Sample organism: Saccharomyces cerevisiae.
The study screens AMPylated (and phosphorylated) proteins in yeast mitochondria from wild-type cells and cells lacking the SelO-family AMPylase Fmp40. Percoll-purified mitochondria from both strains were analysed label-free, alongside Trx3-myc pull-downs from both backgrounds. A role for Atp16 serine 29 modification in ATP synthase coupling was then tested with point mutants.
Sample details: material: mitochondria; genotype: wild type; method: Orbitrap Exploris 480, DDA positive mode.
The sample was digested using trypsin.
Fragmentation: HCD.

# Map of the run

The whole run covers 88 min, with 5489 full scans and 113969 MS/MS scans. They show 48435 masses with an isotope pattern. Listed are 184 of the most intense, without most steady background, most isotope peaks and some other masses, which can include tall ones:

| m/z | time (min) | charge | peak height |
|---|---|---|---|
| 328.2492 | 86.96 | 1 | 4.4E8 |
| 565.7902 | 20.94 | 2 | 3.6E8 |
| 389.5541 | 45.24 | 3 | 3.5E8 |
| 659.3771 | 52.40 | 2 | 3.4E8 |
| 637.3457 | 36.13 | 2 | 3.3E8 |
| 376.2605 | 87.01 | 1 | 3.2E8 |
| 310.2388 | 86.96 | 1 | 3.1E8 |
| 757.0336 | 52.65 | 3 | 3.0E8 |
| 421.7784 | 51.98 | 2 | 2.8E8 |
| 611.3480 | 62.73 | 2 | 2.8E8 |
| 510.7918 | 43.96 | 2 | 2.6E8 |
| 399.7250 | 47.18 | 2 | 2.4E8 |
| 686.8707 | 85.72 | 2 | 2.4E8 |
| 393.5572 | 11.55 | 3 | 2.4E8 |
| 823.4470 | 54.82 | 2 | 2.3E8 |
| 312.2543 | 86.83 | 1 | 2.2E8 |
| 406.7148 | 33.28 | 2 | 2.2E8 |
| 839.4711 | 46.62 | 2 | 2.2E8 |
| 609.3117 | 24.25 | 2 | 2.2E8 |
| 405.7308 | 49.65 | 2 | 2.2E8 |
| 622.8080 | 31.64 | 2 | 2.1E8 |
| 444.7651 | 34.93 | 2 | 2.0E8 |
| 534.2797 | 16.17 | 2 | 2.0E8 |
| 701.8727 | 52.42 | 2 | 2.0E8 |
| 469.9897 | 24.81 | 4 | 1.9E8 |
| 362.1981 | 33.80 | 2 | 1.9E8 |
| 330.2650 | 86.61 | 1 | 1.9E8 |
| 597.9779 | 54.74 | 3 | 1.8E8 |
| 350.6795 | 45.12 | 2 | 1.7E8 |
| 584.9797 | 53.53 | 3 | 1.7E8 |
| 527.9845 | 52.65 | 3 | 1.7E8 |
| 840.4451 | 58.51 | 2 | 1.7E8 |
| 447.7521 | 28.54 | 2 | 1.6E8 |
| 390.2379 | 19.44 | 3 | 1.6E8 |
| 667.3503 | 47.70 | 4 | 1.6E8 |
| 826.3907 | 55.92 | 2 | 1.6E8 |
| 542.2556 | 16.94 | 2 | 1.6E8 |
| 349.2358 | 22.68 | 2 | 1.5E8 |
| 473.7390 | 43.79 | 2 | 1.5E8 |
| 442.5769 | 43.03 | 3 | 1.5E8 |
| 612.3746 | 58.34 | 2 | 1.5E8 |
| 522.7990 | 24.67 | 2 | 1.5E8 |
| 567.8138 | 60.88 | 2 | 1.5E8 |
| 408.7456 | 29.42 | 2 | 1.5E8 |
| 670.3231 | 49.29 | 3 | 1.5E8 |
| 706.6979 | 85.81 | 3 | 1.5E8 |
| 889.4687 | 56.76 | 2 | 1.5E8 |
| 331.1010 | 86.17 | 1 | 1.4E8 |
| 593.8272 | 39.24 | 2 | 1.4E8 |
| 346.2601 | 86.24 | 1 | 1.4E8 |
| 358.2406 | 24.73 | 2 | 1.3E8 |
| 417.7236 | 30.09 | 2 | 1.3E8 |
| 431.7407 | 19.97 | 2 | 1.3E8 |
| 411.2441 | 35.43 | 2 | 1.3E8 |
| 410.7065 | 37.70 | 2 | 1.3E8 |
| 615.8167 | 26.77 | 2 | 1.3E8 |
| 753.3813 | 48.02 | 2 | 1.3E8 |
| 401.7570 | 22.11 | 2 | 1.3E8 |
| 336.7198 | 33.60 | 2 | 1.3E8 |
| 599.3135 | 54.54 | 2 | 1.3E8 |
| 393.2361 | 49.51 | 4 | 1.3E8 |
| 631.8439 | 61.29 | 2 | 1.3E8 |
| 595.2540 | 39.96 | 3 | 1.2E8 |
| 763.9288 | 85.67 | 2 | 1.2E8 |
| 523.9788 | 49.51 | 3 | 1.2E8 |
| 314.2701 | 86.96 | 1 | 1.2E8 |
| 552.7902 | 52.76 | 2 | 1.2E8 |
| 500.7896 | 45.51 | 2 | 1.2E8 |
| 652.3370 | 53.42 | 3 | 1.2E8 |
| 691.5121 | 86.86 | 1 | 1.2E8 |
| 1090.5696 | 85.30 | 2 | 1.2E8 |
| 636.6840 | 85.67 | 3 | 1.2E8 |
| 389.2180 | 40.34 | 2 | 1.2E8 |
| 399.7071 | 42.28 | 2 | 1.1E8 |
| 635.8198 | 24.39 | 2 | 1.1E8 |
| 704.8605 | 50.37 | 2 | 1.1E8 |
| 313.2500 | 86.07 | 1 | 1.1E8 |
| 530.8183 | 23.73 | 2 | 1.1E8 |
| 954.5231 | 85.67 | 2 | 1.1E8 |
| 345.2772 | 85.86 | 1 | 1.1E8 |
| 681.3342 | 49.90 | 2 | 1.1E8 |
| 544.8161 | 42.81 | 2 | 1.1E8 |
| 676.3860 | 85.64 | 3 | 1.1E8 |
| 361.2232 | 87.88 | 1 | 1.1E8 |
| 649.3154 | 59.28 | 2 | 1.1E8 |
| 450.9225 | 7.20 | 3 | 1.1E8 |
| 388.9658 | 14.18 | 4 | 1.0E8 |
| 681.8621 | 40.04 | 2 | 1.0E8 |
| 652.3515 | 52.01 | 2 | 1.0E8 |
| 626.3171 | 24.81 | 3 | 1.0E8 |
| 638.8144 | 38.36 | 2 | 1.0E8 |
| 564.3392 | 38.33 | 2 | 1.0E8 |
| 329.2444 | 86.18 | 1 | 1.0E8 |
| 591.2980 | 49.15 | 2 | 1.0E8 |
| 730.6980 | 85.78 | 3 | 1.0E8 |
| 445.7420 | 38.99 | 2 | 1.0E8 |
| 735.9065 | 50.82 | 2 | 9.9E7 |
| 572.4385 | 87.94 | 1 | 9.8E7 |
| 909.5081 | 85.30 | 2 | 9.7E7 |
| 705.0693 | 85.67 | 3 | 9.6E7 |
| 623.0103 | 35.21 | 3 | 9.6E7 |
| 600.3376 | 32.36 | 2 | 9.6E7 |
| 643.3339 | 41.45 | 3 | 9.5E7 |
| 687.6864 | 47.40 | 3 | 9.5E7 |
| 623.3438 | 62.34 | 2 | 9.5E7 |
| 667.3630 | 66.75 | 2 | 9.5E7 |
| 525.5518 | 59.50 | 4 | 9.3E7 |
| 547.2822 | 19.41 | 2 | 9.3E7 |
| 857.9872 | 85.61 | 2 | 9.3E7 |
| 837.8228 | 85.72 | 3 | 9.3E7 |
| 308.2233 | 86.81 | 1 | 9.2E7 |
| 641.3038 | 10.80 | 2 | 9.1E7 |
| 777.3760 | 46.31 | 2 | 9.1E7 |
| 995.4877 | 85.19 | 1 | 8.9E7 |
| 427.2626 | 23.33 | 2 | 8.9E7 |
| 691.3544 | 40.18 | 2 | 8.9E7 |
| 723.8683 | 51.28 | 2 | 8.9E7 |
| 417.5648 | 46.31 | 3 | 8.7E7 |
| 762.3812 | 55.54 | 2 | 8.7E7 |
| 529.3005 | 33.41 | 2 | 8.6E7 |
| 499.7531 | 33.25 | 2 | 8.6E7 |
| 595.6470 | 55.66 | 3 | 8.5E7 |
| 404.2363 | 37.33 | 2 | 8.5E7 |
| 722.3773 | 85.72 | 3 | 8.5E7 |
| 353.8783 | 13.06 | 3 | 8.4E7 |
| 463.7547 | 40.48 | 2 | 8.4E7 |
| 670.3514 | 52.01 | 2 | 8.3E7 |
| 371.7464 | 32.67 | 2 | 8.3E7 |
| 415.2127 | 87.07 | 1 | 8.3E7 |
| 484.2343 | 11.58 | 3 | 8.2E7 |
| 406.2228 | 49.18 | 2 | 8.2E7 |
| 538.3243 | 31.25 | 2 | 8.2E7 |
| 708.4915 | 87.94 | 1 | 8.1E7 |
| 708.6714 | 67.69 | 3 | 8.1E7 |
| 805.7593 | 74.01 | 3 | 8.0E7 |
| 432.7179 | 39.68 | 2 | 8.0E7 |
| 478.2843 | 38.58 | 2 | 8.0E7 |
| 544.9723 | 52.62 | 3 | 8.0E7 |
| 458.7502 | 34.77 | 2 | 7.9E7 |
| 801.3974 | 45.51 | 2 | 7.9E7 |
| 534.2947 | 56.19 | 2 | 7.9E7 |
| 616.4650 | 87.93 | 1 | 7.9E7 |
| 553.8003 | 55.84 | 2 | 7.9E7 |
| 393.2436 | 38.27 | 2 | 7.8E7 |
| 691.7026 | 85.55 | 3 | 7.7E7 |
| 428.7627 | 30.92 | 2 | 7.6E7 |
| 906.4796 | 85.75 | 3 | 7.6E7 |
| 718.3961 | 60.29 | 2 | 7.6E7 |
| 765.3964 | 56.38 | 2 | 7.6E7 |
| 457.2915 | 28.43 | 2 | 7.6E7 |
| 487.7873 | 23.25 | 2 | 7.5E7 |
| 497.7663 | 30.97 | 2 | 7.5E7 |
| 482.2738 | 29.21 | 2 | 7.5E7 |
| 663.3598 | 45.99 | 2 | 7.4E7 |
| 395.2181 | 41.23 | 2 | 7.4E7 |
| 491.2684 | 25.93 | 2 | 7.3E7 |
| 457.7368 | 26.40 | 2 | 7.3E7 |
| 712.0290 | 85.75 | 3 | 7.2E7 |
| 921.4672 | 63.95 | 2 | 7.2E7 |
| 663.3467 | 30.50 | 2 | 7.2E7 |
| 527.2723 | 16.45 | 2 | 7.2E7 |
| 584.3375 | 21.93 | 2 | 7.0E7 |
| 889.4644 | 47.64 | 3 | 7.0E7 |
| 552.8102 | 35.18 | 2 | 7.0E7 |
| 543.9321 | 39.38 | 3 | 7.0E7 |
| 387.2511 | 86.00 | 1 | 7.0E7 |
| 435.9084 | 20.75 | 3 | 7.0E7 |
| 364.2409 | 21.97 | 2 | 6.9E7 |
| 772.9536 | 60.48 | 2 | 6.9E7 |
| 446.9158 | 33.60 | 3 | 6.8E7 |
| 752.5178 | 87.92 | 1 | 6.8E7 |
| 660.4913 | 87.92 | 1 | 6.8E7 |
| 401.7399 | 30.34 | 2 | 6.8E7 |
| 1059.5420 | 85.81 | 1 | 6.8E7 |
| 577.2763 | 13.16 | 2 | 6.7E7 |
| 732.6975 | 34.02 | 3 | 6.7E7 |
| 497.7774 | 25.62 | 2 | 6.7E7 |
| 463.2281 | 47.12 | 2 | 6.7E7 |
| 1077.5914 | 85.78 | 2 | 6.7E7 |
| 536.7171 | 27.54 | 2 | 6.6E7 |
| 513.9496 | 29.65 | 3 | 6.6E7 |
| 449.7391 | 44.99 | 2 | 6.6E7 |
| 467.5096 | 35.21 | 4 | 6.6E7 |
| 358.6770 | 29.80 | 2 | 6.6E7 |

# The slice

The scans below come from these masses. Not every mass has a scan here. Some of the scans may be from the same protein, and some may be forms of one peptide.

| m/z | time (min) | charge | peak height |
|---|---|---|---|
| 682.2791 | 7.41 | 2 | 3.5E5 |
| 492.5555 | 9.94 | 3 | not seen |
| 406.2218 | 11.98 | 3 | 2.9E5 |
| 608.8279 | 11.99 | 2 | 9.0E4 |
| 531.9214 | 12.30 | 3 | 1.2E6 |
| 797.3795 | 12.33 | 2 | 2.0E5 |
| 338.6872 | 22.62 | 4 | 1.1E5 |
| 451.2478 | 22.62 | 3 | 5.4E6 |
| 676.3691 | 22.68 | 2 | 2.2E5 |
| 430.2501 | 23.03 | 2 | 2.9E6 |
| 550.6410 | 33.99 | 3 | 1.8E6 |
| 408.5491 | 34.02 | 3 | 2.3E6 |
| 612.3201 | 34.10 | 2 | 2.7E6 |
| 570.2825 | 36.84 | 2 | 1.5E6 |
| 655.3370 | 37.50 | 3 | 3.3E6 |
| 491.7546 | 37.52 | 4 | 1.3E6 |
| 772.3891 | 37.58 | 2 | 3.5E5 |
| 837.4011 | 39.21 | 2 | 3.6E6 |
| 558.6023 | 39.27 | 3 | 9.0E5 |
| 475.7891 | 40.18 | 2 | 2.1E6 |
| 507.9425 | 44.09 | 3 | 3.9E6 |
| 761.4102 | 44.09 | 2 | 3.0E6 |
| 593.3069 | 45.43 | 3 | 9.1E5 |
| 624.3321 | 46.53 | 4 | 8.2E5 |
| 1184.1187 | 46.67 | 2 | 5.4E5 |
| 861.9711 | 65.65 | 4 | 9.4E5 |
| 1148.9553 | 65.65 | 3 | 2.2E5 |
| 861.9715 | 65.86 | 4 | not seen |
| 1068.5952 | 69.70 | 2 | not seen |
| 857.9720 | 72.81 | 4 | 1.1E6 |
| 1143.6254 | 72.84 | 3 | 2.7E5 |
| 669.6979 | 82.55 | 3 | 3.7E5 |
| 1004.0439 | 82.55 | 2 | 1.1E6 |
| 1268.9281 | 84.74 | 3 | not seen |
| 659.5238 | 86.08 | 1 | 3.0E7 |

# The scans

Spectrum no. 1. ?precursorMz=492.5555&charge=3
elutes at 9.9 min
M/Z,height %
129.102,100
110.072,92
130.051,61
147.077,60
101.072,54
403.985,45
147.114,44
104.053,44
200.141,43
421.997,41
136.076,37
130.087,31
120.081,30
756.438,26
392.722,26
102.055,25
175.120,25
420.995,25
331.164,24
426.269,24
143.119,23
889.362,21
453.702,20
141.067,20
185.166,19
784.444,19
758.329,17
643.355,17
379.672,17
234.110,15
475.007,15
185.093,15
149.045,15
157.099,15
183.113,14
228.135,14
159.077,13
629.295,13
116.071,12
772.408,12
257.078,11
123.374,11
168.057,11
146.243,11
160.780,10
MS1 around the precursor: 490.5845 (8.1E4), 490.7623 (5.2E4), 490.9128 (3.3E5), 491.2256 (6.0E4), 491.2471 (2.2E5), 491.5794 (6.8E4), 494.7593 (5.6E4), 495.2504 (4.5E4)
Candidate: KHVMM[Oxidation]DMQQPSQ
Reliability: weak
Lower-ranked matches: KHVM[Oxidation]MDMQQPSQ - weak
The peaks do not settle the modification site.
From: Small ribosomal subunit protein uS17m (MRPS17, Q03246)
Assigned peaks (first sequence):
* 101.072 = imm Q
* 104.053 = imm M
* 110.072 = imm H
* 130.051 = y1-NH3+
* 147.077 = y1+
* 234.110 = y2+
* 331.164 = y3+
* 379.672 = b6++
* 758.329 = b6+

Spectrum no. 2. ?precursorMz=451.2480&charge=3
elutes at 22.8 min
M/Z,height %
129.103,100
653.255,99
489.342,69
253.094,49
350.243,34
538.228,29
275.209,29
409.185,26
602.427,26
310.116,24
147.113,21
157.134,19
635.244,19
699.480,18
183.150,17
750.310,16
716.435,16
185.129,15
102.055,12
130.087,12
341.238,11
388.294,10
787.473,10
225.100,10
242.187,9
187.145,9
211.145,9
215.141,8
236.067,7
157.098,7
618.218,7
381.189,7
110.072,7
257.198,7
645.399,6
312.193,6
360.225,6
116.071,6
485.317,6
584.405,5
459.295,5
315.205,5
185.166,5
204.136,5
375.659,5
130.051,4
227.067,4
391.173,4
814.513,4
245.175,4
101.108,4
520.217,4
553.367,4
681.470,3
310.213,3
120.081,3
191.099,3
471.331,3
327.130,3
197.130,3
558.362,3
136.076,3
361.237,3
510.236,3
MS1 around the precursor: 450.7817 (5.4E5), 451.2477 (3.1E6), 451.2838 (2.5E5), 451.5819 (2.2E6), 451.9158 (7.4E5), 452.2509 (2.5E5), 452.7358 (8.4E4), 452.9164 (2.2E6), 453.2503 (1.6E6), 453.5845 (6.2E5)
Candidate: DHGVEDPLTLKK
Reliability: very strong
From: Small ribosomal subunit protein uS17m (MRPS17, Q03246)
Assigned peaks:
* 101.108 = imm K
* 102.055 = imm E
* 110.072 = imm H
* 129.103 = y1-H2O+
* 130.087 = y1-NH3+
* 147.113 = y1+
* 157.098 = int. GV
* 183.150 = int. PL-CO
* 187.145 = int. LT-CO
* 197.130 = int. LT-H2O
* 211.145 = int. PL
* 215.141 = int. LT
* 225.100 = a2+
* 242.187 = int. LK
* 245.175 = y4++
* 253.094 = b2+
* 257.198 = y2-H2O+
* 275.209 = y2+
* 310.116 = b3+
* 312.193 = int. PLT
* 327.130 = b6++
* 341.238 = y6-H2O++
* 350.243 = y6++
* 375.659 = b7++
* 381.189 = a4+
* 388.294 = y3+
* 391.173 = b4-H2O+
* 409.185 = b4+
* 471.331 = y4-H2O+
* 489.342 = y4+
* 510.236 = a5+
* 520.217 = b5-H2O+
* 538.228 = b5+
* 602.427 = y5+
* 635.244 = b6-H2O+
* 653.255 = b6+
* 681.470 = y6-H2O+
* 699.480 = y6+
* 750.310 = b7+
* 814.513 = y7+

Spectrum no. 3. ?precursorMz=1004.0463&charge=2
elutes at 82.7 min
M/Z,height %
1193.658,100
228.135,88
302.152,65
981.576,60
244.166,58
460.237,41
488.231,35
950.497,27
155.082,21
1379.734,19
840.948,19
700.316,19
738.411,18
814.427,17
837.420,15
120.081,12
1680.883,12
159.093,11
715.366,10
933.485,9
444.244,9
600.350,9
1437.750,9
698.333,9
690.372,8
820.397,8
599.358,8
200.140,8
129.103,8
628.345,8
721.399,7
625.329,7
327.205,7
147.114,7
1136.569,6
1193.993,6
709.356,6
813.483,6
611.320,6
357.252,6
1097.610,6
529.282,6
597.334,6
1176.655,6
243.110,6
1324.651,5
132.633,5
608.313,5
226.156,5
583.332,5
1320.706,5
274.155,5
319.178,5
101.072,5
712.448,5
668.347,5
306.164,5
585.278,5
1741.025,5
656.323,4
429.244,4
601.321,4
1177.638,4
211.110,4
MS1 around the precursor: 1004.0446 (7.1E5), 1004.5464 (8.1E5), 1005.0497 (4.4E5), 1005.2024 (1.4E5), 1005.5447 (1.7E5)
Candidate: LNVPGFWPDPATLNQIPK
Reliability: very strong
From: Protein PET100, mitochondrial (PET100, P38958)
Assigned peaks:
* 101.072 = imm Q
* 120.081 = imm F
* 129.103 = y1-H2O+
* 147.114 = y1+
* 155.082 = int. PG
* 159.093 = imm W
* 200.140 = a2+
* 211.110 = b2-NH3+
* 226.156 = y2-H2O+
* 228.135 = b2+
* 243.110 = int. NQ
* 244.166 = y2+
* 302.152 = int. PGF
* 327.205 = b3+
* 357.252 = y3+
* 488.231 = int. PGFW
* 597.334 = y11++
* 599.358 = y5+
* 600.350 = a6+
* 611.320 = b6-NH3+
* 625.329 = int. PATLNQ
* 628.345 = b6+
* 690.372 = y12++
* 700.316 = int. PGFWPD
* 712.448 = y6+
* 813.483 = y7+
* 814.427 = b7+
* 840.948 = y15++
* 981.576 = y9+
* 1193.658 = y11+
* 1379.734 = y12+
* 1680.883 = y15+

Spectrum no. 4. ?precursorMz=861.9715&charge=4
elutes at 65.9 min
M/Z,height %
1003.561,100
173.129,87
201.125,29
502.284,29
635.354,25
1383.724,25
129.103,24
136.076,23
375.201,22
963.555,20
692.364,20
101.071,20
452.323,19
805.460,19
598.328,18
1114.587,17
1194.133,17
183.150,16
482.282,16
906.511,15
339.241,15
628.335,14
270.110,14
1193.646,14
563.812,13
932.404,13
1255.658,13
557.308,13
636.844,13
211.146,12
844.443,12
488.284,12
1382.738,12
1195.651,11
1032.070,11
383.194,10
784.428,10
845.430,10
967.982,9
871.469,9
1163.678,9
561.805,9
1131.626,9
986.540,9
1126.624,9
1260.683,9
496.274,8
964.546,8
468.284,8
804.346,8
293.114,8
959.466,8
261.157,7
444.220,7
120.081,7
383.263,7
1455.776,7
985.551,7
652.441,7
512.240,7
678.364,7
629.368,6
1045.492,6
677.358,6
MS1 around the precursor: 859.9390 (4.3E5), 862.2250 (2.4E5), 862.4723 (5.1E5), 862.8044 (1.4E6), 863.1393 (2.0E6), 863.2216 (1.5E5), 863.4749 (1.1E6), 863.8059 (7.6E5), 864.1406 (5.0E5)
Candidate: ILQHISTM[Oxidation]ISLEPGDIILTGTPAGVGELKPGDR
Reliability: weak
From: Oxaloacetate tautomerase FMP41, mitochondrial (FMP41, P53889), if the peptide is right
Assigned peaks:
* 101.071 = imm Q
* 444.220 = y4+
* 561.805 = b10-H2O++
* 598.328 = y12++
* 677.358 = y14++
* 784.428 = y16++
* 871.469 = y8+
* 1032.070 = y21++
* 1195.651 = y12+
* 1382.738 = b12+

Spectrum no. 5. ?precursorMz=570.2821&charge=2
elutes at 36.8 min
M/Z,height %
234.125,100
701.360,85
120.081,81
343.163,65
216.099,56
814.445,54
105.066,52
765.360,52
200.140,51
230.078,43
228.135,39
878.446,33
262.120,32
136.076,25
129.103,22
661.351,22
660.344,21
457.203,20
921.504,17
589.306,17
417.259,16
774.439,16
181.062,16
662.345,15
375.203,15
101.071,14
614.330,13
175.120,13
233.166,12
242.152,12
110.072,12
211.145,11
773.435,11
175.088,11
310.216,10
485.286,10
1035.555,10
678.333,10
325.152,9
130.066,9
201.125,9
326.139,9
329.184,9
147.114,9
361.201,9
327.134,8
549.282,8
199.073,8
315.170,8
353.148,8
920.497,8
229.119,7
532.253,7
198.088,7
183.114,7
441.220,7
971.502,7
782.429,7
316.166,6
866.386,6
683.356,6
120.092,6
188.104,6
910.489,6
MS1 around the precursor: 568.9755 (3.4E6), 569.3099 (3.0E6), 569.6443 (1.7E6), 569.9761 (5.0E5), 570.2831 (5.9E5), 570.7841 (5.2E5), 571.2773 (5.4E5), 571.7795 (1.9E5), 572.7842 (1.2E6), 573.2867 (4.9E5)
Candidate: NFISENIM[Oxidation]R
Reliability: very strong
From: Atypical kinase COQ8, mitochondrial (COQ8, P27697)
Assigned peaks:
* 120.081 = imm F
* 175.120 = y1+
* 234.125 = a2+
* 262.120 = b2+
* 375.203 = b3+
* 485.286 = y4-CH4SO+
* 532.253 = y4-NH3+
* 549.282 = y4+
* 614.330 = y5-CH4SO+
* 678.333 = y5+
* 701.360 = y6-CH4SO+
* 765.360 = y6+
* 814.445 = y7-CH4SO+
* 878.446 = y7+
Likely interfering peptide: SQIQSQLFLAGDNRK, charge 3, m/z 568.98; its peaks: y1+ 147.114, b2+ 216.099, b3+ 329.184, y3+ 417.259, y5+ 589.306, y6+ 660.344, y7+ 773.435, y8+ 920.497

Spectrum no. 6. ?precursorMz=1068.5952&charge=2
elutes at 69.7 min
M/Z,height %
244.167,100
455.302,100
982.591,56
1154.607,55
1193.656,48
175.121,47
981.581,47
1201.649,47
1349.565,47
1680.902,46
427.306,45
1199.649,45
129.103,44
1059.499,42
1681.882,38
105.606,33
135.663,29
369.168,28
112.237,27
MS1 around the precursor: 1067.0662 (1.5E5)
Candidate: KLNVPGFWPDPATLNQIPK selected as M+1
Reliability: weak
From: Protein PET100, mitochondrial (PET100, P38958), if the peptide is right
Assigned peaks:
* 129.103 = y1-H2O+
* 244.167 = y2+
* 427.306 = a4+
* 455.302 = b4+
* 981.581 = y9+
* 982.591 = y9+ isotope
* 1154.607 = b10+
* 1193.656 = y11+
* 1680.902 = y15+

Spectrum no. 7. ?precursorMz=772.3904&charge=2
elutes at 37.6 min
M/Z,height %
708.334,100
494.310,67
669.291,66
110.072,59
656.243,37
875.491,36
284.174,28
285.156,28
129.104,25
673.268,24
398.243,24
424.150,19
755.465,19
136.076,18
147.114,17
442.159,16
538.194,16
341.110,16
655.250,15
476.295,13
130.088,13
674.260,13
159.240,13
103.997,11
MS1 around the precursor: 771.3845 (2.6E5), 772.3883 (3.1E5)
Candidate: [Gln->pyro-Glu]-QDGGTNLMLHPLHK
Reliability: strong
From: Oxaloacetate tautomerase FMP41, mitochondrial (FMP41, P53889)
Assigned peaks:
* 110.072 = imm H
* 129.104 = y1-H2O+
* 130.088 = y1-NH3+
* 147.114 = y1+
* 284.174 = y2+
* 341.110 = b4+
* 424.150 = b5-H2O+
* 442.159 = b5+
* 494.310 = y4+
* 538.194 = b6-H2O+
* 669.291 = b7+
* 875.491 = y7+

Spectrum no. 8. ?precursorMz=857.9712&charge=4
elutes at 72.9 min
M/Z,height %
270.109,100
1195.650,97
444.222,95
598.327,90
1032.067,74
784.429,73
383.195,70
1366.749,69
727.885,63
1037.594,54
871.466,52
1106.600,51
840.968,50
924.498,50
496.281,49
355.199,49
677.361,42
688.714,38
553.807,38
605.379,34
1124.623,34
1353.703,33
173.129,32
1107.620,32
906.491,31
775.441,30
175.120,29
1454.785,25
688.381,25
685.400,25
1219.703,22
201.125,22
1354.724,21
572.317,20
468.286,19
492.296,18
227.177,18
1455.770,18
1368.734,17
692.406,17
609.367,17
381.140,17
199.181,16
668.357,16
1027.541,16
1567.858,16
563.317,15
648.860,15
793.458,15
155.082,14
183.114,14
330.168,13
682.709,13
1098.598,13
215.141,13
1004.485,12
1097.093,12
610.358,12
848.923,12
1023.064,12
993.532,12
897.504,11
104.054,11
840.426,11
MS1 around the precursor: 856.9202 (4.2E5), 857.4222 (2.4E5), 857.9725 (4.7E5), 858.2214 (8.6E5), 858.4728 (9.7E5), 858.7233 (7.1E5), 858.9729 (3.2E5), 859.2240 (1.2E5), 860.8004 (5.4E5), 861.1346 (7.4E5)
Candidate: ILQHISTMISLEPGDIILTGTPAGVGELKPGDR
Reliability: very strong
From: Oxaloacetate tautomerase FMP41, mitochondrial (FMP41, P53889)
Assigned peaks:
* 104.054 = imm M
* 155.082 = int. PG
* 173.129 = int. IS-CO
* 175.120 = y1+
* 183.114 = int. IS-H2O
* 199.181 = a2+
* 201.125 = int. IS
* 215.141 = int. LT
* 227.177 = b2+
* 270.109 = int. PGD
* 330.168 = int. SLE
* 383.195 = int. PGDI
* 444.222 = y4+
* 468.286 = int. ELKP
* 492.296 = b4+
* 496.281 = int. PGDII
* 553.807 = b10-H2O++
* 572.317 = y5+
* 598.327 = y12++
* 605.379 = b5+
* 609.367 = int. PGDIIL
* 610.358 = b11-H2O++
* 648.860 = y13++
* 668.357 = y14-H2O++
* 677.361 = y14++
* 685.400 = y6+
* 688.381 = y21+++
* 688.714 = y21+++ isotope
* 692.406 = b6+
* 727.885 = y15++
* 775.441 = b7-H2O+
* 784.429 = y16++
* 793.458 = b7+
* 840.968 = y17++
* 871.466 = y8+
* 897.504 = y18++
* 906.491 = b8-H2O+
* 924.498 = b8+
* 1023.064 = y21-H2O++
* 1027.541 = y10+
* 1032.067 = y21++
* 1037.594 = b9+
* 1098.598 = y11+
* 1106.600 = b10-H2O+
* 1124.623 = b10+
* 1195.650 = y12+
* 1219.703 = b11-H2O+
* 1353.703 = y14+
* 1366.749 = b12+
* 1454.785 = y15+
* 1567.858 = y16+

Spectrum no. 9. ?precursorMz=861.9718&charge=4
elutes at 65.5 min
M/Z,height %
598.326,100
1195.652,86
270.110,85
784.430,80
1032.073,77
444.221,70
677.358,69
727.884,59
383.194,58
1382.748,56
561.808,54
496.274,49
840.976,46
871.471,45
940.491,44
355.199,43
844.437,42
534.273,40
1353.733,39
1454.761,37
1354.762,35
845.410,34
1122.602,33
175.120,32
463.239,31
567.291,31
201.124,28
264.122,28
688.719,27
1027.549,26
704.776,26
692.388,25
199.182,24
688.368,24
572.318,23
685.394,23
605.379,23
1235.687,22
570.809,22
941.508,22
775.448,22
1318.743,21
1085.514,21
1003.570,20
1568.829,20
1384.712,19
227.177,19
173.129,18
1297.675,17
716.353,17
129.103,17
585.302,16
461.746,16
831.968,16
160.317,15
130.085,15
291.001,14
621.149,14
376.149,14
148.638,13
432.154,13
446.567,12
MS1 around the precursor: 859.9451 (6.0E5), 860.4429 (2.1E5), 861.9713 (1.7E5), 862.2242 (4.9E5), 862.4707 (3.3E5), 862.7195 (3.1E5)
Relative to scan 8, this peptide measures about 16.00 Da heavier. Shared peaks include scan 8's y12++, y14++, y15+, y15++, y16++, y17++, y21++ and y21+++. Moved by the same mass: that scan's b8+ to 940.491, b12+ to 1382.748.
Candidate: ILQHISTM[Oxidation]ISLEPGDIILTGTPAGVGELKPGDR
Reliability: very strong
From: Oxaloacetate tautomerase FMP41, mitochondrial (FMP41, P53889)
Assigned peaks:
* 173.129 = int. IS-CO
* 175.120 = y1+
* 199.182 = a2+
* 201.124 = int. IS
* 227.177 = b2+
* 270.110 = int. PGD
* 383.194 = int. PGDI
* 444.221 = y4+
* 461.746 = b8-H2O++
* 561.808 = b10-H2O++
* 570.809 = b10++
* 572.318 = y5+
* 598.326 = y12++
* 605.379 = b5+
* 677.358 = y14++
* 685.394 = y6+
* 688.368 = y21+++
* 727.884 = y15++
* 775.448 = b7-H2O+
* 784.430 = y16++
* 831.968 = y17-H2O++
* 840.976 = y17++
* 871.471 = y8+
* 940.491 = b8+
* 1027.549 = y10+
* 1032.073 = y21++
* 1122.602 = b10-H2O+
* 1195.652 = y12+
* 1235.687 = b11-H2O+
* 1318.743 = b12-CH4SO+
* 1353.733 = y14+
* 1382.748 = b12+
* 1454.761 = y15+

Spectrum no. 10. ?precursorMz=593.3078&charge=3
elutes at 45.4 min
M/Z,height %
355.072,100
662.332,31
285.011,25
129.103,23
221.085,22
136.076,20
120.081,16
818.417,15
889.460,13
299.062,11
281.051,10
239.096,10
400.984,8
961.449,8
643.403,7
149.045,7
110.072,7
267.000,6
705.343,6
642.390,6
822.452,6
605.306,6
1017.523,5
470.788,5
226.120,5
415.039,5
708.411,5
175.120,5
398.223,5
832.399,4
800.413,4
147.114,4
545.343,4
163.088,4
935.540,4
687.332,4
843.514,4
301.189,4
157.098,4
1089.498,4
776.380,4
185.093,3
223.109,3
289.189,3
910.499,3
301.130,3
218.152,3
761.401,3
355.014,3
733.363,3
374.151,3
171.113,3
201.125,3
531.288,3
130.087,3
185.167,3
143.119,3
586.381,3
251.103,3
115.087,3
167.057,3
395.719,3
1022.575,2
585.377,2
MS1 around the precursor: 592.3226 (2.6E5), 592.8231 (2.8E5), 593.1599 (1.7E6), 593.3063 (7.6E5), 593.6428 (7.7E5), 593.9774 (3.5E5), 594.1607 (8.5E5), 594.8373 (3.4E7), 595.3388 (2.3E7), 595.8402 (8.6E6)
Candidate: LFHYGSLAAGVGMNAAAK
Reliability: very strong
From: Atypical kinase COQ8, mitochondrial (COQ8, P27697)
Assigned peaks:
* 110.072 = imm H
* 120.081 = imm F
* 129.103 = y1-H2O+
* 130.087 = y1-NH3+
* 136.076 = imm Y
* 147.114 = y1+
* 201.125 = y2-NH3+
* 218.152 = y2+
* 289.189 = y3+
* 374.151 = int. GMNA
* 398.223 = b3+
* 605.306 = y6+
* 662.332 = y7+
* 687.332 = b6-H2O+
* 705.343 = b6+
* 761.401 = y8+
* 800.413 = b7-H2O+
* 818.417 = b7+
* 889.460 = b8+
* 1017.523 = b10+
Likely interfering peptide: YSLNYAVISR, charge 2, m/z 593.32; its peaks: y1+ 175.120, b2+ 251.103, y5+ 545.343, y6+ 708.411, y7+ 822.452, y8+ 935.540, y9+ 1022.575

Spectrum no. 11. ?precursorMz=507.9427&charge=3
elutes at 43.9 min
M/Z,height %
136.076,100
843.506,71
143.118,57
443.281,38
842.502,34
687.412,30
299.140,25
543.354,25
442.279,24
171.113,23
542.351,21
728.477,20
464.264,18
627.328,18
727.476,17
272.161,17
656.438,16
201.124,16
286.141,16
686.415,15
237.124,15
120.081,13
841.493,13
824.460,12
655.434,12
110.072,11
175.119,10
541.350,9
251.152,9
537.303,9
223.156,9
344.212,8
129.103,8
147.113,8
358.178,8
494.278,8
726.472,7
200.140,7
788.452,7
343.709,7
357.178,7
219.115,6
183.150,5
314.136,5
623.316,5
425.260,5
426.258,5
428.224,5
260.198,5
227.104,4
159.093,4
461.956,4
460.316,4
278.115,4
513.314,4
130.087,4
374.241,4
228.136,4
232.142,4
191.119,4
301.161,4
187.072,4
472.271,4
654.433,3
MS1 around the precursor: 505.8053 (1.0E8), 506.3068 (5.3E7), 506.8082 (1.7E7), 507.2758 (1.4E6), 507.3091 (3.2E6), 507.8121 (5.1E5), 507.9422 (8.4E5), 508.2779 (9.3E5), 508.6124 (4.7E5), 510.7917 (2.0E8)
Candidate: HIVNYASSLYNLK
Reliability: very strong
From: Small ribosomal subunit protein mS43 (MRP1, P10662)
Assigned peaks:
* 110.072 = imm H
* 129.103 = y1-H2O+
* 130.087 = y1-NH3+
* 136.076 = imm Y
* 147.113 = y1+
* 223.156 = a2+
* 251.152 = b2+
* 260.198 = y2+
* 374.241 = y3+
* 464.264 = b4+
* 537.303 = y4+
* 627.328 = b5+
* 824.460 = y7+

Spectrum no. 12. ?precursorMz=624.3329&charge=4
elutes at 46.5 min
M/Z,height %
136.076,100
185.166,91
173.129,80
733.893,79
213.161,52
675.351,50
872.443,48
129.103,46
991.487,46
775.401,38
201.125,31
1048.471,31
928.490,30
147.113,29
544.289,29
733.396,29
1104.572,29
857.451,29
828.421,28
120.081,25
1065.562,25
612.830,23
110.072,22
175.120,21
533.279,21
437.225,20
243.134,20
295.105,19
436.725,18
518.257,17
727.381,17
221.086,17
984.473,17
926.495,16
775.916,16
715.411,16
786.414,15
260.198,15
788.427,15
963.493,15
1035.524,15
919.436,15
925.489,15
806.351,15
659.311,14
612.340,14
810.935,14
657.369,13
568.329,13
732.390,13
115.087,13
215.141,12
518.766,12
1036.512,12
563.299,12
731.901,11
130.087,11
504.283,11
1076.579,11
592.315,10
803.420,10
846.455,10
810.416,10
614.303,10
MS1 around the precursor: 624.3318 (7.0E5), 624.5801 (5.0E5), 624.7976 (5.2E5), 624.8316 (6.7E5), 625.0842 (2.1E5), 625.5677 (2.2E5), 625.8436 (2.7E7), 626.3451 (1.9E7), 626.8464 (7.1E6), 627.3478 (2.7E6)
Candidate: FDKIPMAAASIGQVHAAELPSGQR
Reliability: very strong
From: Atypical kinase COQ8, mitochondrial (COQ8, P27697)
Assigned peaks:
* 110.072 = imm H
* 120.081 = imm F
* 175.120 = y1+
* 504.283 = b4+
* 533.279 = y10++
* 544.289 = y5+
* 657.369 = y6+
* 675.351 = y13++
* 731.901 = y14++
* 732.390 = b6+
* 775.401 = y15++
* 786.414 = y7+
* 803.420 = b7+
* 810.416 = b16-H2O++
* 810.935 = y16++
* 846.455 = y17++
* 857.451 = y8+
* 928.490 = y9+
* 1065.562 = y10+

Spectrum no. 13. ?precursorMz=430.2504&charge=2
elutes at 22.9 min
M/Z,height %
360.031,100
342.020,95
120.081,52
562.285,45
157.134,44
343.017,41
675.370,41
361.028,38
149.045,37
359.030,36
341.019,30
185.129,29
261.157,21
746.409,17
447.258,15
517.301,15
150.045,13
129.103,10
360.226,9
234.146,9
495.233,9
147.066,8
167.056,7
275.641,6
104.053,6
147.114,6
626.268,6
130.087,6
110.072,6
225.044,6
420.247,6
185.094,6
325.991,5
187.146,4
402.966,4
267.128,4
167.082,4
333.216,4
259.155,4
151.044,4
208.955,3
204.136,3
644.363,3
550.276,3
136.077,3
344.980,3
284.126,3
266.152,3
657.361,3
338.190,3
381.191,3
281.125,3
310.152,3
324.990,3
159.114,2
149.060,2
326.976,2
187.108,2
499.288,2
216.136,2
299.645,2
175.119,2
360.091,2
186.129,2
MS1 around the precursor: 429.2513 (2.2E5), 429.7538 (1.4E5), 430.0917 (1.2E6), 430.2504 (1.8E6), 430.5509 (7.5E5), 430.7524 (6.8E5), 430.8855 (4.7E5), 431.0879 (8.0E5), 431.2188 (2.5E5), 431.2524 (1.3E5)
Candidate: LALN[Deamidated]SVGGK
Reliability: very strong
From: Enoyl-[acyl-carrier-protein] reductase, mitochondrial (ETR1, P38071)
Assigned peaks:
* 129.103 = y1-H2O+
* 130.087 = y1-NH3+
* 147.114 = y1+
* 157.134 = a2+
* 185.129 = b2+
* 187.108 = y2-NH3+
* 204.136 = y2+
* 261.157 = y3+
* 338.190 = y7++
* 360.226 = y4+
* 447.258 = y5+
* 562.285 = y6+
* 657.361 = y7-H2O+
* 675.370 = y7+
* 746.409 = y8+

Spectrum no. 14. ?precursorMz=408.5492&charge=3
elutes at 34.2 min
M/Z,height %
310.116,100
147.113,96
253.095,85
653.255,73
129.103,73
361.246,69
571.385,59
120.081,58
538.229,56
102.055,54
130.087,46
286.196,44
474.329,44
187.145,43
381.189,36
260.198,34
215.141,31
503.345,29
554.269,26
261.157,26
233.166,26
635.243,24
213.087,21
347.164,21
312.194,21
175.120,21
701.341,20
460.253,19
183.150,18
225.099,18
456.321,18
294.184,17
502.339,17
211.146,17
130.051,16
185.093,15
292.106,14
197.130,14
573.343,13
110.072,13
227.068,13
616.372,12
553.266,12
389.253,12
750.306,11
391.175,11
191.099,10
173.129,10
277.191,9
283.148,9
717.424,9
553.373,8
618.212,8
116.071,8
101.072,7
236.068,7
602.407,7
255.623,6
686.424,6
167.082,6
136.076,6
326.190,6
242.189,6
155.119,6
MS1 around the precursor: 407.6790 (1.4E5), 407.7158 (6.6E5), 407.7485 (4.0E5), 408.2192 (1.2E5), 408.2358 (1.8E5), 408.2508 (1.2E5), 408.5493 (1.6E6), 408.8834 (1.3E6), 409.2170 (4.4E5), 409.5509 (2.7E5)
Against scan 2, this peptide measures about 128.10 Da lighter. Shared peaks include that scan's b2+, b3+, b5+, b6+, b7+ and y1+. Shifted by that mass, divided by the ion's charge: scan 2's y3+ to 260.198 (y2+ here), y4+ to 361.246 (y3+ here), y5+ to 474.329 (y4+ here), y6+ to 571.385 (y5+ here), y6++ to 286.196 (y5++ here).
Candidate: DHGVEDPLTLK
Reliability: very strong
From: Small ribosomal subunit protein uS17m (MRPS17, Q03246)
Assigned peaks:
* 102.055 = imm E
* 110.072 = imm H
* 129.103 = y1-H2O+
* 130.087 = y1-NH3+
* 147.113 = y1+
* 183.150 = int. PL-CO
* 185.093 = int. DP-CO
* 187.145 = int. LT-CO
* 197.130 = int. LT-H2O
* 211.146 = int. PL
* 213.087 = int. DP
* 215.141 = int. LT
* 225.099 = a2+
* 242.189 = y2-H2O+
* 253.095 = b2+
* 260.198 = y2+
* 277.191 = y5-H2O++
* 286.196 = y5++
* 292.106 = b3-H2O+
* 294.184 = int. PLT-H2O
* 310.116 = b3+
* 312.194 = int. PLT
* 361.246 = y3+
* 391.175 = b4-H2O+
* 456.321 = y4-H2O+
* 474.329 = y4+
* 538.229 = b5+
* 553.373 = y5-H2O+
* 571.385 = y5+
* 635.243 = b6-H2O+
* 653.255 = b6+
* 750.306 = b7+

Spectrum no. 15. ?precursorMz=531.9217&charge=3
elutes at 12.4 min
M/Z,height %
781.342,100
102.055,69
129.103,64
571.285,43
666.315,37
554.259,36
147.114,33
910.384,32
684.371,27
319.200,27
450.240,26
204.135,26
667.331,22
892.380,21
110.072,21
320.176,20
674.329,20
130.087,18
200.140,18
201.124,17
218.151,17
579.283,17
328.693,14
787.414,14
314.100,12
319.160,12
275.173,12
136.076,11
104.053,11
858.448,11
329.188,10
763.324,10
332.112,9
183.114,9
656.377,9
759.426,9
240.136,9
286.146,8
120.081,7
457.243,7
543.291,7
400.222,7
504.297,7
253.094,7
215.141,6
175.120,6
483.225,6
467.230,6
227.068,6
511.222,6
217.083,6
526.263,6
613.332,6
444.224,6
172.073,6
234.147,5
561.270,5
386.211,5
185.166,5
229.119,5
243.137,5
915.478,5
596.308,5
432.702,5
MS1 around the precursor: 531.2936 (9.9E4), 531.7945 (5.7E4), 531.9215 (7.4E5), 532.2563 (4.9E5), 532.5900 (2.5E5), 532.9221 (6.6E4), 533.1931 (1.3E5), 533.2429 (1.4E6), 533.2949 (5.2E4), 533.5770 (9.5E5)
Candidate: AKEAGNLEDSEMTAK
Reliability: very strong
From: Small ribosomal subunit protein mS43 (MRP1, P10662)
Assigned peaks:
* 102.055 = imm E
* 104.053 = imm M
* 129.103 = y1-H2O+
* 130.087 = y1-NH3+
* 147.114 = y1+
* 172.073 = int. GN
* 183.114 = b2-NH3+
* 200.140 = b2+
* 201.124 = y2-NH3+
* 215.141 = int. LE-CO
* 217.083 = int. SE
* 218.151 = y2+
* 243.137 = int. LE
* 286.146 = b6++
* 314.100 = int. EDS-H2O
* 319.200 = y3+
* 332.112 = int. EDS
* 400.222 = b4+
* 450.240 = y4+
* 457.243 = b5+
* 543.291 = a6+
* 554.259 = b6-NH3+
* 561.270 = y5-H2O+
* 571.285 = b6+
* 579.283 = y5+
* 656.377 = a7+
* 666.315 = y6+
* 684.371 = b7+
* 763.324 = y7-H2O+
* 781.342 = y7+
* 892.380 = y8-H2O+
* 910.384 = y8+

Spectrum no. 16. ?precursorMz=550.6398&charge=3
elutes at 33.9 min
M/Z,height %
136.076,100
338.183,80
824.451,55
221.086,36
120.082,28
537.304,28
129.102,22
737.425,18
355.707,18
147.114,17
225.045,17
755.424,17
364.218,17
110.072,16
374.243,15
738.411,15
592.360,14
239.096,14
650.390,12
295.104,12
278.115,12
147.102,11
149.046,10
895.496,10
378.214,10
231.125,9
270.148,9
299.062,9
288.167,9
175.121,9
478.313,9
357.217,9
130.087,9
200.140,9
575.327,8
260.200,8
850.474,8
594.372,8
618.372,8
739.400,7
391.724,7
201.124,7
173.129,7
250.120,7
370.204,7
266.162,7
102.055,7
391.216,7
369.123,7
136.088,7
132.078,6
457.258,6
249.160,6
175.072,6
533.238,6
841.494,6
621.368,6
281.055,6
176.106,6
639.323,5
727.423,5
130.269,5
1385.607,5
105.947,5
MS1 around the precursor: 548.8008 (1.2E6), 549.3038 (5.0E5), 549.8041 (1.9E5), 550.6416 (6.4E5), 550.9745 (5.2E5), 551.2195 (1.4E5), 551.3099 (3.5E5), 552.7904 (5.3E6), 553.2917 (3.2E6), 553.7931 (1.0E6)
Relative to scan 11, this peptide measures about 128.09 Da heavier. Shared peaks include that scan's y1+, y2+, y3+, y4+ and y7+. Shifted by that mass: scan 11's b4+ to 592.360 (b5+ here), b5+ to 755.424 (b6+ here).
Candidate: KHIVNYASSLYNLK
Reliability: very strong
From: Small ribosomal subunit protein mS43 (MRP1, P10662)
Assigned peaks:
* 110.072 = imm H
* 129.102 = y1-H2O+
* 130.087 = y1-NH3+
* 136.076 = imm Y
* 147.114 = y1+
* 173.129 = int. SL-CO
* 175.072 = int. SS
* 201.124 = int. SL
* 250.120 = int. NY-CO
* 260.200 = y2+
* 266.162 = b2+
* 278.115 = int. NY
* 288.167 = b5-NH3++
* 357.217 = y3-NH3+
* 374.243 = y3+
* 378.214 = b6++
* 457.258 = b8++
* 478.313 = b4+
* 537.304 = y4+
* 575.327 = b5-NH3+
* 592.360 = b5+
* 650.390 = y5+
* 737.425 = y6+
* 755.424 = b6+
* 824.451 = y7+
* 895.496 = y8+

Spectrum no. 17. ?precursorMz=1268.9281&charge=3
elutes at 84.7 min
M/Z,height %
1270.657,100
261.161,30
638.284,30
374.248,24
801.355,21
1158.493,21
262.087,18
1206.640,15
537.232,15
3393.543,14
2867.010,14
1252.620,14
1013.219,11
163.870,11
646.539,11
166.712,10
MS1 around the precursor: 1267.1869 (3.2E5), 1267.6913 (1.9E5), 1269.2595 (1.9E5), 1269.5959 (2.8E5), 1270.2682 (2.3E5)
Candidate: LFILNTYNAGTPFNFSTSGVM[Oxidation]NELNNQYTNM[Oxidation]EK
Reliability: weak
From: Small ribosomal subunit protein mS43 (MRP1, P10662), if the peptide is right
Assigned peaks:
* 261.161 = b2+
* 374.248 = b3+
* 537.232 = y4+
* 638.284 = y5+
* 801.355 = y6+

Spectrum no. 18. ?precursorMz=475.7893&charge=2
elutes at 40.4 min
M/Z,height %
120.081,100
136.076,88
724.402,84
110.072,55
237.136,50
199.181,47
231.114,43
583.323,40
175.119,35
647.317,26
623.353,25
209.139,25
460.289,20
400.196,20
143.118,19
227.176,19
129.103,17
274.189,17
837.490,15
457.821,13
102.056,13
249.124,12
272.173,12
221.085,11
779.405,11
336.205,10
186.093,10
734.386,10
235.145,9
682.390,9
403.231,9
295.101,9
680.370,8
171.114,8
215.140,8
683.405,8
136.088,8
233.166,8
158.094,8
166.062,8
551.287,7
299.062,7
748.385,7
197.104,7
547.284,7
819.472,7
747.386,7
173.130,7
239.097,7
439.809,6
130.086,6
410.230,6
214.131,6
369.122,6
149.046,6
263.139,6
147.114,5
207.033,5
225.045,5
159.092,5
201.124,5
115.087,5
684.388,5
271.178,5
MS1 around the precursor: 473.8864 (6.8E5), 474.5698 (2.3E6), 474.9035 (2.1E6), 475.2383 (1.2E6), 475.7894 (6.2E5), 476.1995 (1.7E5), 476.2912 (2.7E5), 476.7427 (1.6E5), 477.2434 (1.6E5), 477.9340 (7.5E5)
Candidate: LLTYATLR
Reliability: very strong
From: Atypical kinase COQ8, mitochondrial (COQ8, P27697)
Assigned peaks:
* 136.076 = imm Y
* 158.094 = y1-NH3+
* 175.119 = y1+
* 199.181 = a2+
* 227.176 = b2+
* 271.178 = y2-NH3+
* 460.289 = y4+
* 623.353 = y5+
* 724.402 = y6+
* 819.472 = y7-H2O+
* 837.490 = y7+

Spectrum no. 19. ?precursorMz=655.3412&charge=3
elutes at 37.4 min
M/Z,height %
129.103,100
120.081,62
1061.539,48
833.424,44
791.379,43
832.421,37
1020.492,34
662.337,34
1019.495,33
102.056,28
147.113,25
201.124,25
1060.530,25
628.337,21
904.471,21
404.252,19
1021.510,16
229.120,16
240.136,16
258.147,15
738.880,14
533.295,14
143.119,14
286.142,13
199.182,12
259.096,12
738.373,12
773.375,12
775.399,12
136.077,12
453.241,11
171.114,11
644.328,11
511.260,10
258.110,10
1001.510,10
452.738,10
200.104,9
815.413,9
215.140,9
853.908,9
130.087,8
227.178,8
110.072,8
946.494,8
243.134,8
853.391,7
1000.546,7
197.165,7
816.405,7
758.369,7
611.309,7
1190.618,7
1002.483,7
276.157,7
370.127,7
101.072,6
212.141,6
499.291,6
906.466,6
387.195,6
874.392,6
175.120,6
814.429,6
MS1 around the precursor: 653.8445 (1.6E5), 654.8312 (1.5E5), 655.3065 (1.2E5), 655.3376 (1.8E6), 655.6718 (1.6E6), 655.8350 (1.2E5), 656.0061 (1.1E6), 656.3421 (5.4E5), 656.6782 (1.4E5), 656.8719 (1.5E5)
Candidate: KIQEEFGLDLEEEKEK
Reliability: strong
From: Protein PET100, mitochondrial (PET100, P38958)
Assigned peaks:
* 101.072 = imm Q
* 102.056 = imm E
* 120.081 = imm F
* 129.103 = y1-H2O+
* 130.087 = y1-NH3+
* 143.119 = int. GL-CO
* 147.113 = y1+
* 171.114 = int. GL
* 201.124 = int. LD-CO
* 215.140 = int. LE-CO
* 229.120 = int. LD
* 243.134 = int. LE
* 258.110 = int. QE
* 258.147 = y2-H2O+
* 259.096 = int. EE
* 276.157 = y2+
* 286.142 = int. GLD
* 387.195 = y6-H2O++
* 404.252 = y3+
* 452.738 = y7++
* 453.241 = y7++ isotope
* 499.291 = b4+
* 533.295 = y4+
* 611.309 = b5-NH3+
* 628.337 = b5+
* 644.328 = y5-H2O+
* 662.337 = y5+
* 758.369 = b6-NH3+
* 773.375 = y6-H2O+
* 775.399 = b6+
* 791.379 = y6+
* 832.421 = b7+
* 853.391 = y14-NH3++
* 904.471 = y7+
* 1019.495 = y8+
* 1020.492 = y8+ isotope
* 1060.530 = b9+

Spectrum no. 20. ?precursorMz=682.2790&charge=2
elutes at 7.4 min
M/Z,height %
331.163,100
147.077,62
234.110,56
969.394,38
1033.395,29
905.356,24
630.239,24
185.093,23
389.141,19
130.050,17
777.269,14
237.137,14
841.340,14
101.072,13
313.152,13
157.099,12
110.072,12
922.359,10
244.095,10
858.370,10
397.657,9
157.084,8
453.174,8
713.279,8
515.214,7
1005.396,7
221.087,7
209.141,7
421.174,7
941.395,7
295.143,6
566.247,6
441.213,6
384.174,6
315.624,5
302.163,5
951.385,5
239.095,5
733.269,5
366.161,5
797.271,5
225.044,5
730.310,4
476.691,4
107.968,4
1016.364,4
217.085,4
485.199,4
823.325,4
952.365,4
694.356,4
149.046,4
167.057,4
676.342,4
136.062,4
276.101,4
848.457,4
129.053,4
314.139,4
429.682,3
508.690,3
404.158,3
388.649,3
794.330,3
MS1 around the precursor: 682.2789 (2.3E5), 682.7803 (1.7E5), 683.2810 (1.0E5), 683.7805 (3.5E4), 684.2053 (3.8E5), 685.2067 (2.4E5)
Candidate: HVM[Oxidation]MDM[Oxidation]QQPSQ
Reliability: very strong
From: Small ribosomal subunit protein uS17m (MRPS17, Q03246)
Assigned peaks:
* 101.072 = imm Q
* 110.072 = imm H
* 130.050 = y1-NH3+
* 147.077 = y1+
* 157.099 = int. PS-CO
* 185.093 = int. PS
* 209.141 = a2+
* 217.085 = y2-NH3+
* 234.110 = y2+
* 237.137 = b2+
* 276.101 = int. M[Oxidation]Q
* 313.152 = y3-H2O+
* 314.139 = y3-NH3+
* 315.624 = b5++
* 331.163 = y3+
* 366.161 = b3-H2O+
* 384.174 = b3+
* 389.141 = b6++
* 441.213 = y4-H2O+
* 453.174 = b7++
* 508.690 = b8-NH3++
* 515.214 = b4+
* 630.239 = b5+
* 713.279 = b6-CH4SO+
* 777.269 = b6+
* 841.340 = b7-CH4SO+
* 969.394 = b8-CH4SO+
* 1005.396 = a8+
* 1016.364 = b8-NH3+
* 1033.395 = b8+

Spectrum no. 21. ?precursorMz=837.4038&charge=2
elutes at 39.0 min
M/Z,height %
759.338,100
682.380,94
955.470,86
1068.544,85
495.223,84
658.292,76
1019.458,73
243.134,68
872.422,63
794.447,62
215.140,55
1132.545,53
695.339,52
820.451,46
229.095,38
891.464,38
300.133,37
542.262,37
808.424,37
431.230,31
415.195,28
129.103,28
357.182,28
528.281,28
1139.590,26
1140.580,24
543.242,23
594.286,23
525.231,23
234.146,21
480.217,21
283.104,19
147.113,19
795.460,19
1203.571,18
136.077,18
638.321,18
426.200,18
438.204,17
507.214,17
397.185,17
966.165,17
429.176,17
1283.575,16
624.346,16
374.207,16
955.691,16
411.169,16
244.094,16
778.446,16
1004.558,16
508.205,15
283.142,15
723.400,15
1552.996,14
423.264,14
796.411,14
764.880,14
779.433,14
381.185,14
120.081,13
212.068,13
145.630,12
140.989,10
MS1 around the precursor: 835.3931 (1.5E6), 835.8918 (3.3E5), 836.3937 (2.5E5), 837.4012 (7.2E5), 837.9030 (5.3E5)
Candidate: LENNALM[Oxidation]LTYGGM[Oxidation]SK
Reliability: very strong
From: Enoyl-[acyl-carrier-protein] reductase, mitochondrial (ETR1, P38071)
Assigned peaks:
* 129.103 = y1-H2O+
* 136.077 = imm Y
* 147.113 = y1+
* 215.140 = a2+
* 234.146 = y2+
* 243.134 = b2+
* 300.133 = int. NNA
* 357.182 = b3+
* 374.207 = y4-CH4SO+
* 381.185 = y3+
* 429.176 = int. ENNA
* 431.230 = y5-CH4SO+
* 438.204 = y4+
* 495.223 = y5+
* 525.231 = b5-NH3+
* 542.262 = b5+
* 594.286 = y6-CH4SO+
* 638.321 = b6-NH3+
* 658.292 = y6+
* 695.339 = y7-CH4SO+
* 759.338 = y7+
* 808.424 = y8-CH4SO+
* 872.422 = y8+
* 1019.458 = y9+
* 1068.544 = y10-CH4SO+
* 1132.545 = y10+
* 1203.571 = y11+

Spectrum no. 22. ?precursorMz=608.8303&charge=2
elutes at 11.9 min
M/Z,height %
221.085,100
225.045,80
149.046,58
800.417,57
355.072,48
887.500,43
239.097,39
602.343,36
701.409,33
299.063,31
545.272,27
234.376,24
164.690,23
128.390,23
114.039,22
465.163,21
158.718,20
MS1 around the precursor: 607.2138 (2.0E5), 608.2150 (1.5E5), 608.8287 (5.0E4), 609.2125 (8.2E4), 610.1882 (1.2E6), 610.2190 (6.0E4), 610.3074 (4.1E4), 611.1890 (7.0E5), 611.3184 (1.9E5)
Candidate: VTEWVANNRK
Reliability: strong
From: Mitochondrial intermembrane space cysteine motif-containing protein MIX23 (MIX23, P38162)
Assigned peaks:
* 602.343 = y5+
* 701.409 = y6+
* 887.500 = y7+

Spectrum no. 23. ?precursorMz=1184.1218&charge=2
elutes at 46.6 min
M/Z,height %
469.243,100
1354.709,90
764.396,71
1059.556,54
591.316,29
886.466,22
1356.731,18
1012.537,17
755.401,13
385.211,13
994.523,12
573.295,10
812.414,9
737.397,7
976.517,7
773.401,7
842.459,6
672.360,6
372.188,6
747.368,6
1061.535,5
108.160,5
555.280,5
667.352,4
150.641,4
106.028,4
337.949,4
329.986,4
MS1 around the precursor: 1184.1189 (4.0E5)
Candidate: VTPSLSSTPAAPPTPPTPPTPPQQ selected as M+1
Reliability: strong
From: Protein ECM19 (ECM19, Q06011)
Assigned peaks:
* 372.188 = y3+
* 385.211 = b4+
* 469.243 = y4+
* 573.295 = int. PSLSST
* 591.316 = int. PPTPPT
* 667.352 = y6+
* 672.360 = b7+
* 747.368 = y7-NH3+
* 755.401 = b8-H2O+
* 764.396 = y7+
* 773.401 = b8+
* 994.523 = b11-H2O+
* 1012.537 = b11+
* 1059.556 = y10+
* 1354.709 = y13+

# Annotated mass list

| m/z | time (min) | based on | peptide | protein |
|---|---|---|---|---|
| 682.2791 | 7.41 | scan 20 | HVM[Oxidation]MDM[Oxidation]QQPSQ | MRPS17 |
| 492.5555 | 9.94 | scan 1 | KHVMM[Oxidation]DMQQPSQ (site uncertain) | MRPS17 |
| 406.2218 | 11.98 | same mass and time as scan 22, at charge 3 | VTEWVANNRK | MIX23 |
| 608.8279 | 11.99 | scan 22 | VTEWVANNRK | MIX23 |
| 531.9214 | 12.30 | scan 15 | AKEAGNLEDSEMTAK | MRP1 |
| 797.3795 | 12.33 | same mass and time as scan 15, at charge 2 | AKEAGNLEDSEMTAK | MRP1 |
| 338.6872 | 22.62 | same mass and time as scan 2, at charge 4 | DHGVEDPLTLKK | MRPS17 |
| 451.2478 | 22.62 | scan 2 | DHGVEDPLTLKK | MRPS17 |
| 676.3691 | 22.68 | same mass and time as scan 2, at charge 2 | DHGVEDPLTLKK | MRPS17 |
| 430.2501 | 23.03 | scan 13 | LALN[Deamidated]SVGGK | ETR1 |
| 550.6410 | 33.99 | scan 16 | KHIVNYASSLYNLK | MRP1 |
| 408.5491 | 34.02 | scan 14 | DHGVEDPLTLK | MRPS17 |
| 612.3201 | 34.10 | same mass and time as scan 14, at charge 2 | DHGVEDPLTLK | MRPS17 |
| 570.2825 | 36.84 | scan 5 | NFISENIM[Oxidation]R | COQ8 |
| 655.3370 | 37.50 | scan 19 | KIQEEFGLDLEEEKEK | PET100 |
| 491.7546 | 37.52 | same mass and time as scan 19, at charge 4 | KIQEEFGLDLEEEKEK | PET100 |
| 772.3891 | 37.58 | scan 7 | [Gln->pyro-Glu]-QDGGTNLMLHPLHK | FMP41 |
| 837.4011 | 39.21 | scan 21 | LENNALM[Oxidation]LTYGGM[Oxidation]SK | ETR1 |
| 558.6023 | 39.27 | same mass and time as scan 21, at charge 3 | LENNALM[Oxidation]LTYGGM[Oxidation]SK | ETR1 |
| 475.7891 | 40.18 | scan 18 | LLTYATLR | COQ8 |
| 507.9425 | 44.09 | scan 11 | HIVNYASSLYNLK | MRP1 |
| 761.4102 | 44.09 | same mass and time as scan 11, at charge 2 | HIVNYASSLYNLK | MRP1 |
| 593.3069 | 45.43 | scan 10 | LFHYGSLAAGVGMNAAAK | COQ8 |
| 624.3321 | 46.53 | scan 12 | FDKIPMAAASIGQVHAAELPSGQR | COQ8 |
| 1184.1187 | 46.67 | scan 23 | VTPSLSSTPAAPPTPPTPPTPPQQ selected as M+1 | ECM19 |
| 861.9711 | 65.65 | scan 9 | ILQHISTM[Oxidation]ISLEPGDIILTGTPAGVGELKPGDR | FMP41 |
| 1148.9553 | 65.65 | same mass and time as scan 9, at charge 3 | ILQHISTM[Oxidation]ISLEPGDIILTGTPAGVGELKPGDR | FMP41 |
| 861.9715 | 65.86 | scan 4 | ILQHISTM[Oxidation]ISLEPGDIILTGTPAGVGELKPGDR (uncertain) | FMP41, if the peptide is right |
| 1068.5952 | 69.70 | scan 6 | KLNVPGFWPDPATLNQIPK selected as M+1 (uncertain) | PET100, if the peptide is right |
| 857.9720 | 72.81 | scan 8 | ILQHISTMISLEPGDIILTGTPAGVGELKPGDR | FMP41 |
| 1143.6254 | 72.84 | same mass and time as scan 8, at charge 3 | ILQHISTMISLEPGDIILTGTPAGVGELKPGDR | FMP41 |
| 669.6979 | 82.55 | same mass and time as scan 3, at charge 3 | LNVPGFWPDPATLNQIPK | PET100 |
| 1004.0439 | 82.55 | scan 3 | LNVPGFWPDPATLNQIPK | PET100 |
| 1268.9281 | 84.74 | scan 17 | LFILNTYNAGTPFNFSTSGVM[Oxidation]NELNNQYTNM[Oxidation]EK (uncertain) | MRP1, if the peptide is right |
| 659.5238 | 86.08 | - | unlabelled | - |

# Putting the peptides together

- Scans 1, 2, 14 and 20: 4 peptides of Small ribosomal subunit protein uS17m (MRPS17, Q03246). These scans cover residues 206-217 and 226-237 of its 237 residues.
- Scans 3 and 19: 2 peptides of Protein PET100, mitochondrial (PET100, P38958). These scans cover residues 43-60 and 86-101 of its 111 residues. Scan 6 may belong here too.
- Scans 5, 10, 12 and 18: 4 peptides of Atypical kinase COQ8, mitochondrial (COQ8, P27697). These scans cover residues 78-95, 189-212, 323-331 and 383-390 of its 501 residues.
- Scans 7, 8 and 9: 2 peptides of Oxaloacetate tautomerase FMP41, mitochondrial (FMP41, P53889). These scans cover residues 182-228 of its 259 residues. Scan 4 may belong here too.
- Scans 11, 15 and 16: 3 peptides of Small ribosomal subunit protein mS43 (MRP1, P10662). These scans cover residues 78-91 and 231-245 of its 321 residues. Scan 17 may belong here too.
- Scans 13 and 21: 2 peptides of Enoyl-[acyl-carrier-protein] reductase, mitochondrial (ETR1, P38071). These scans cover residues 257-265 and 274-288 of its 380 residues.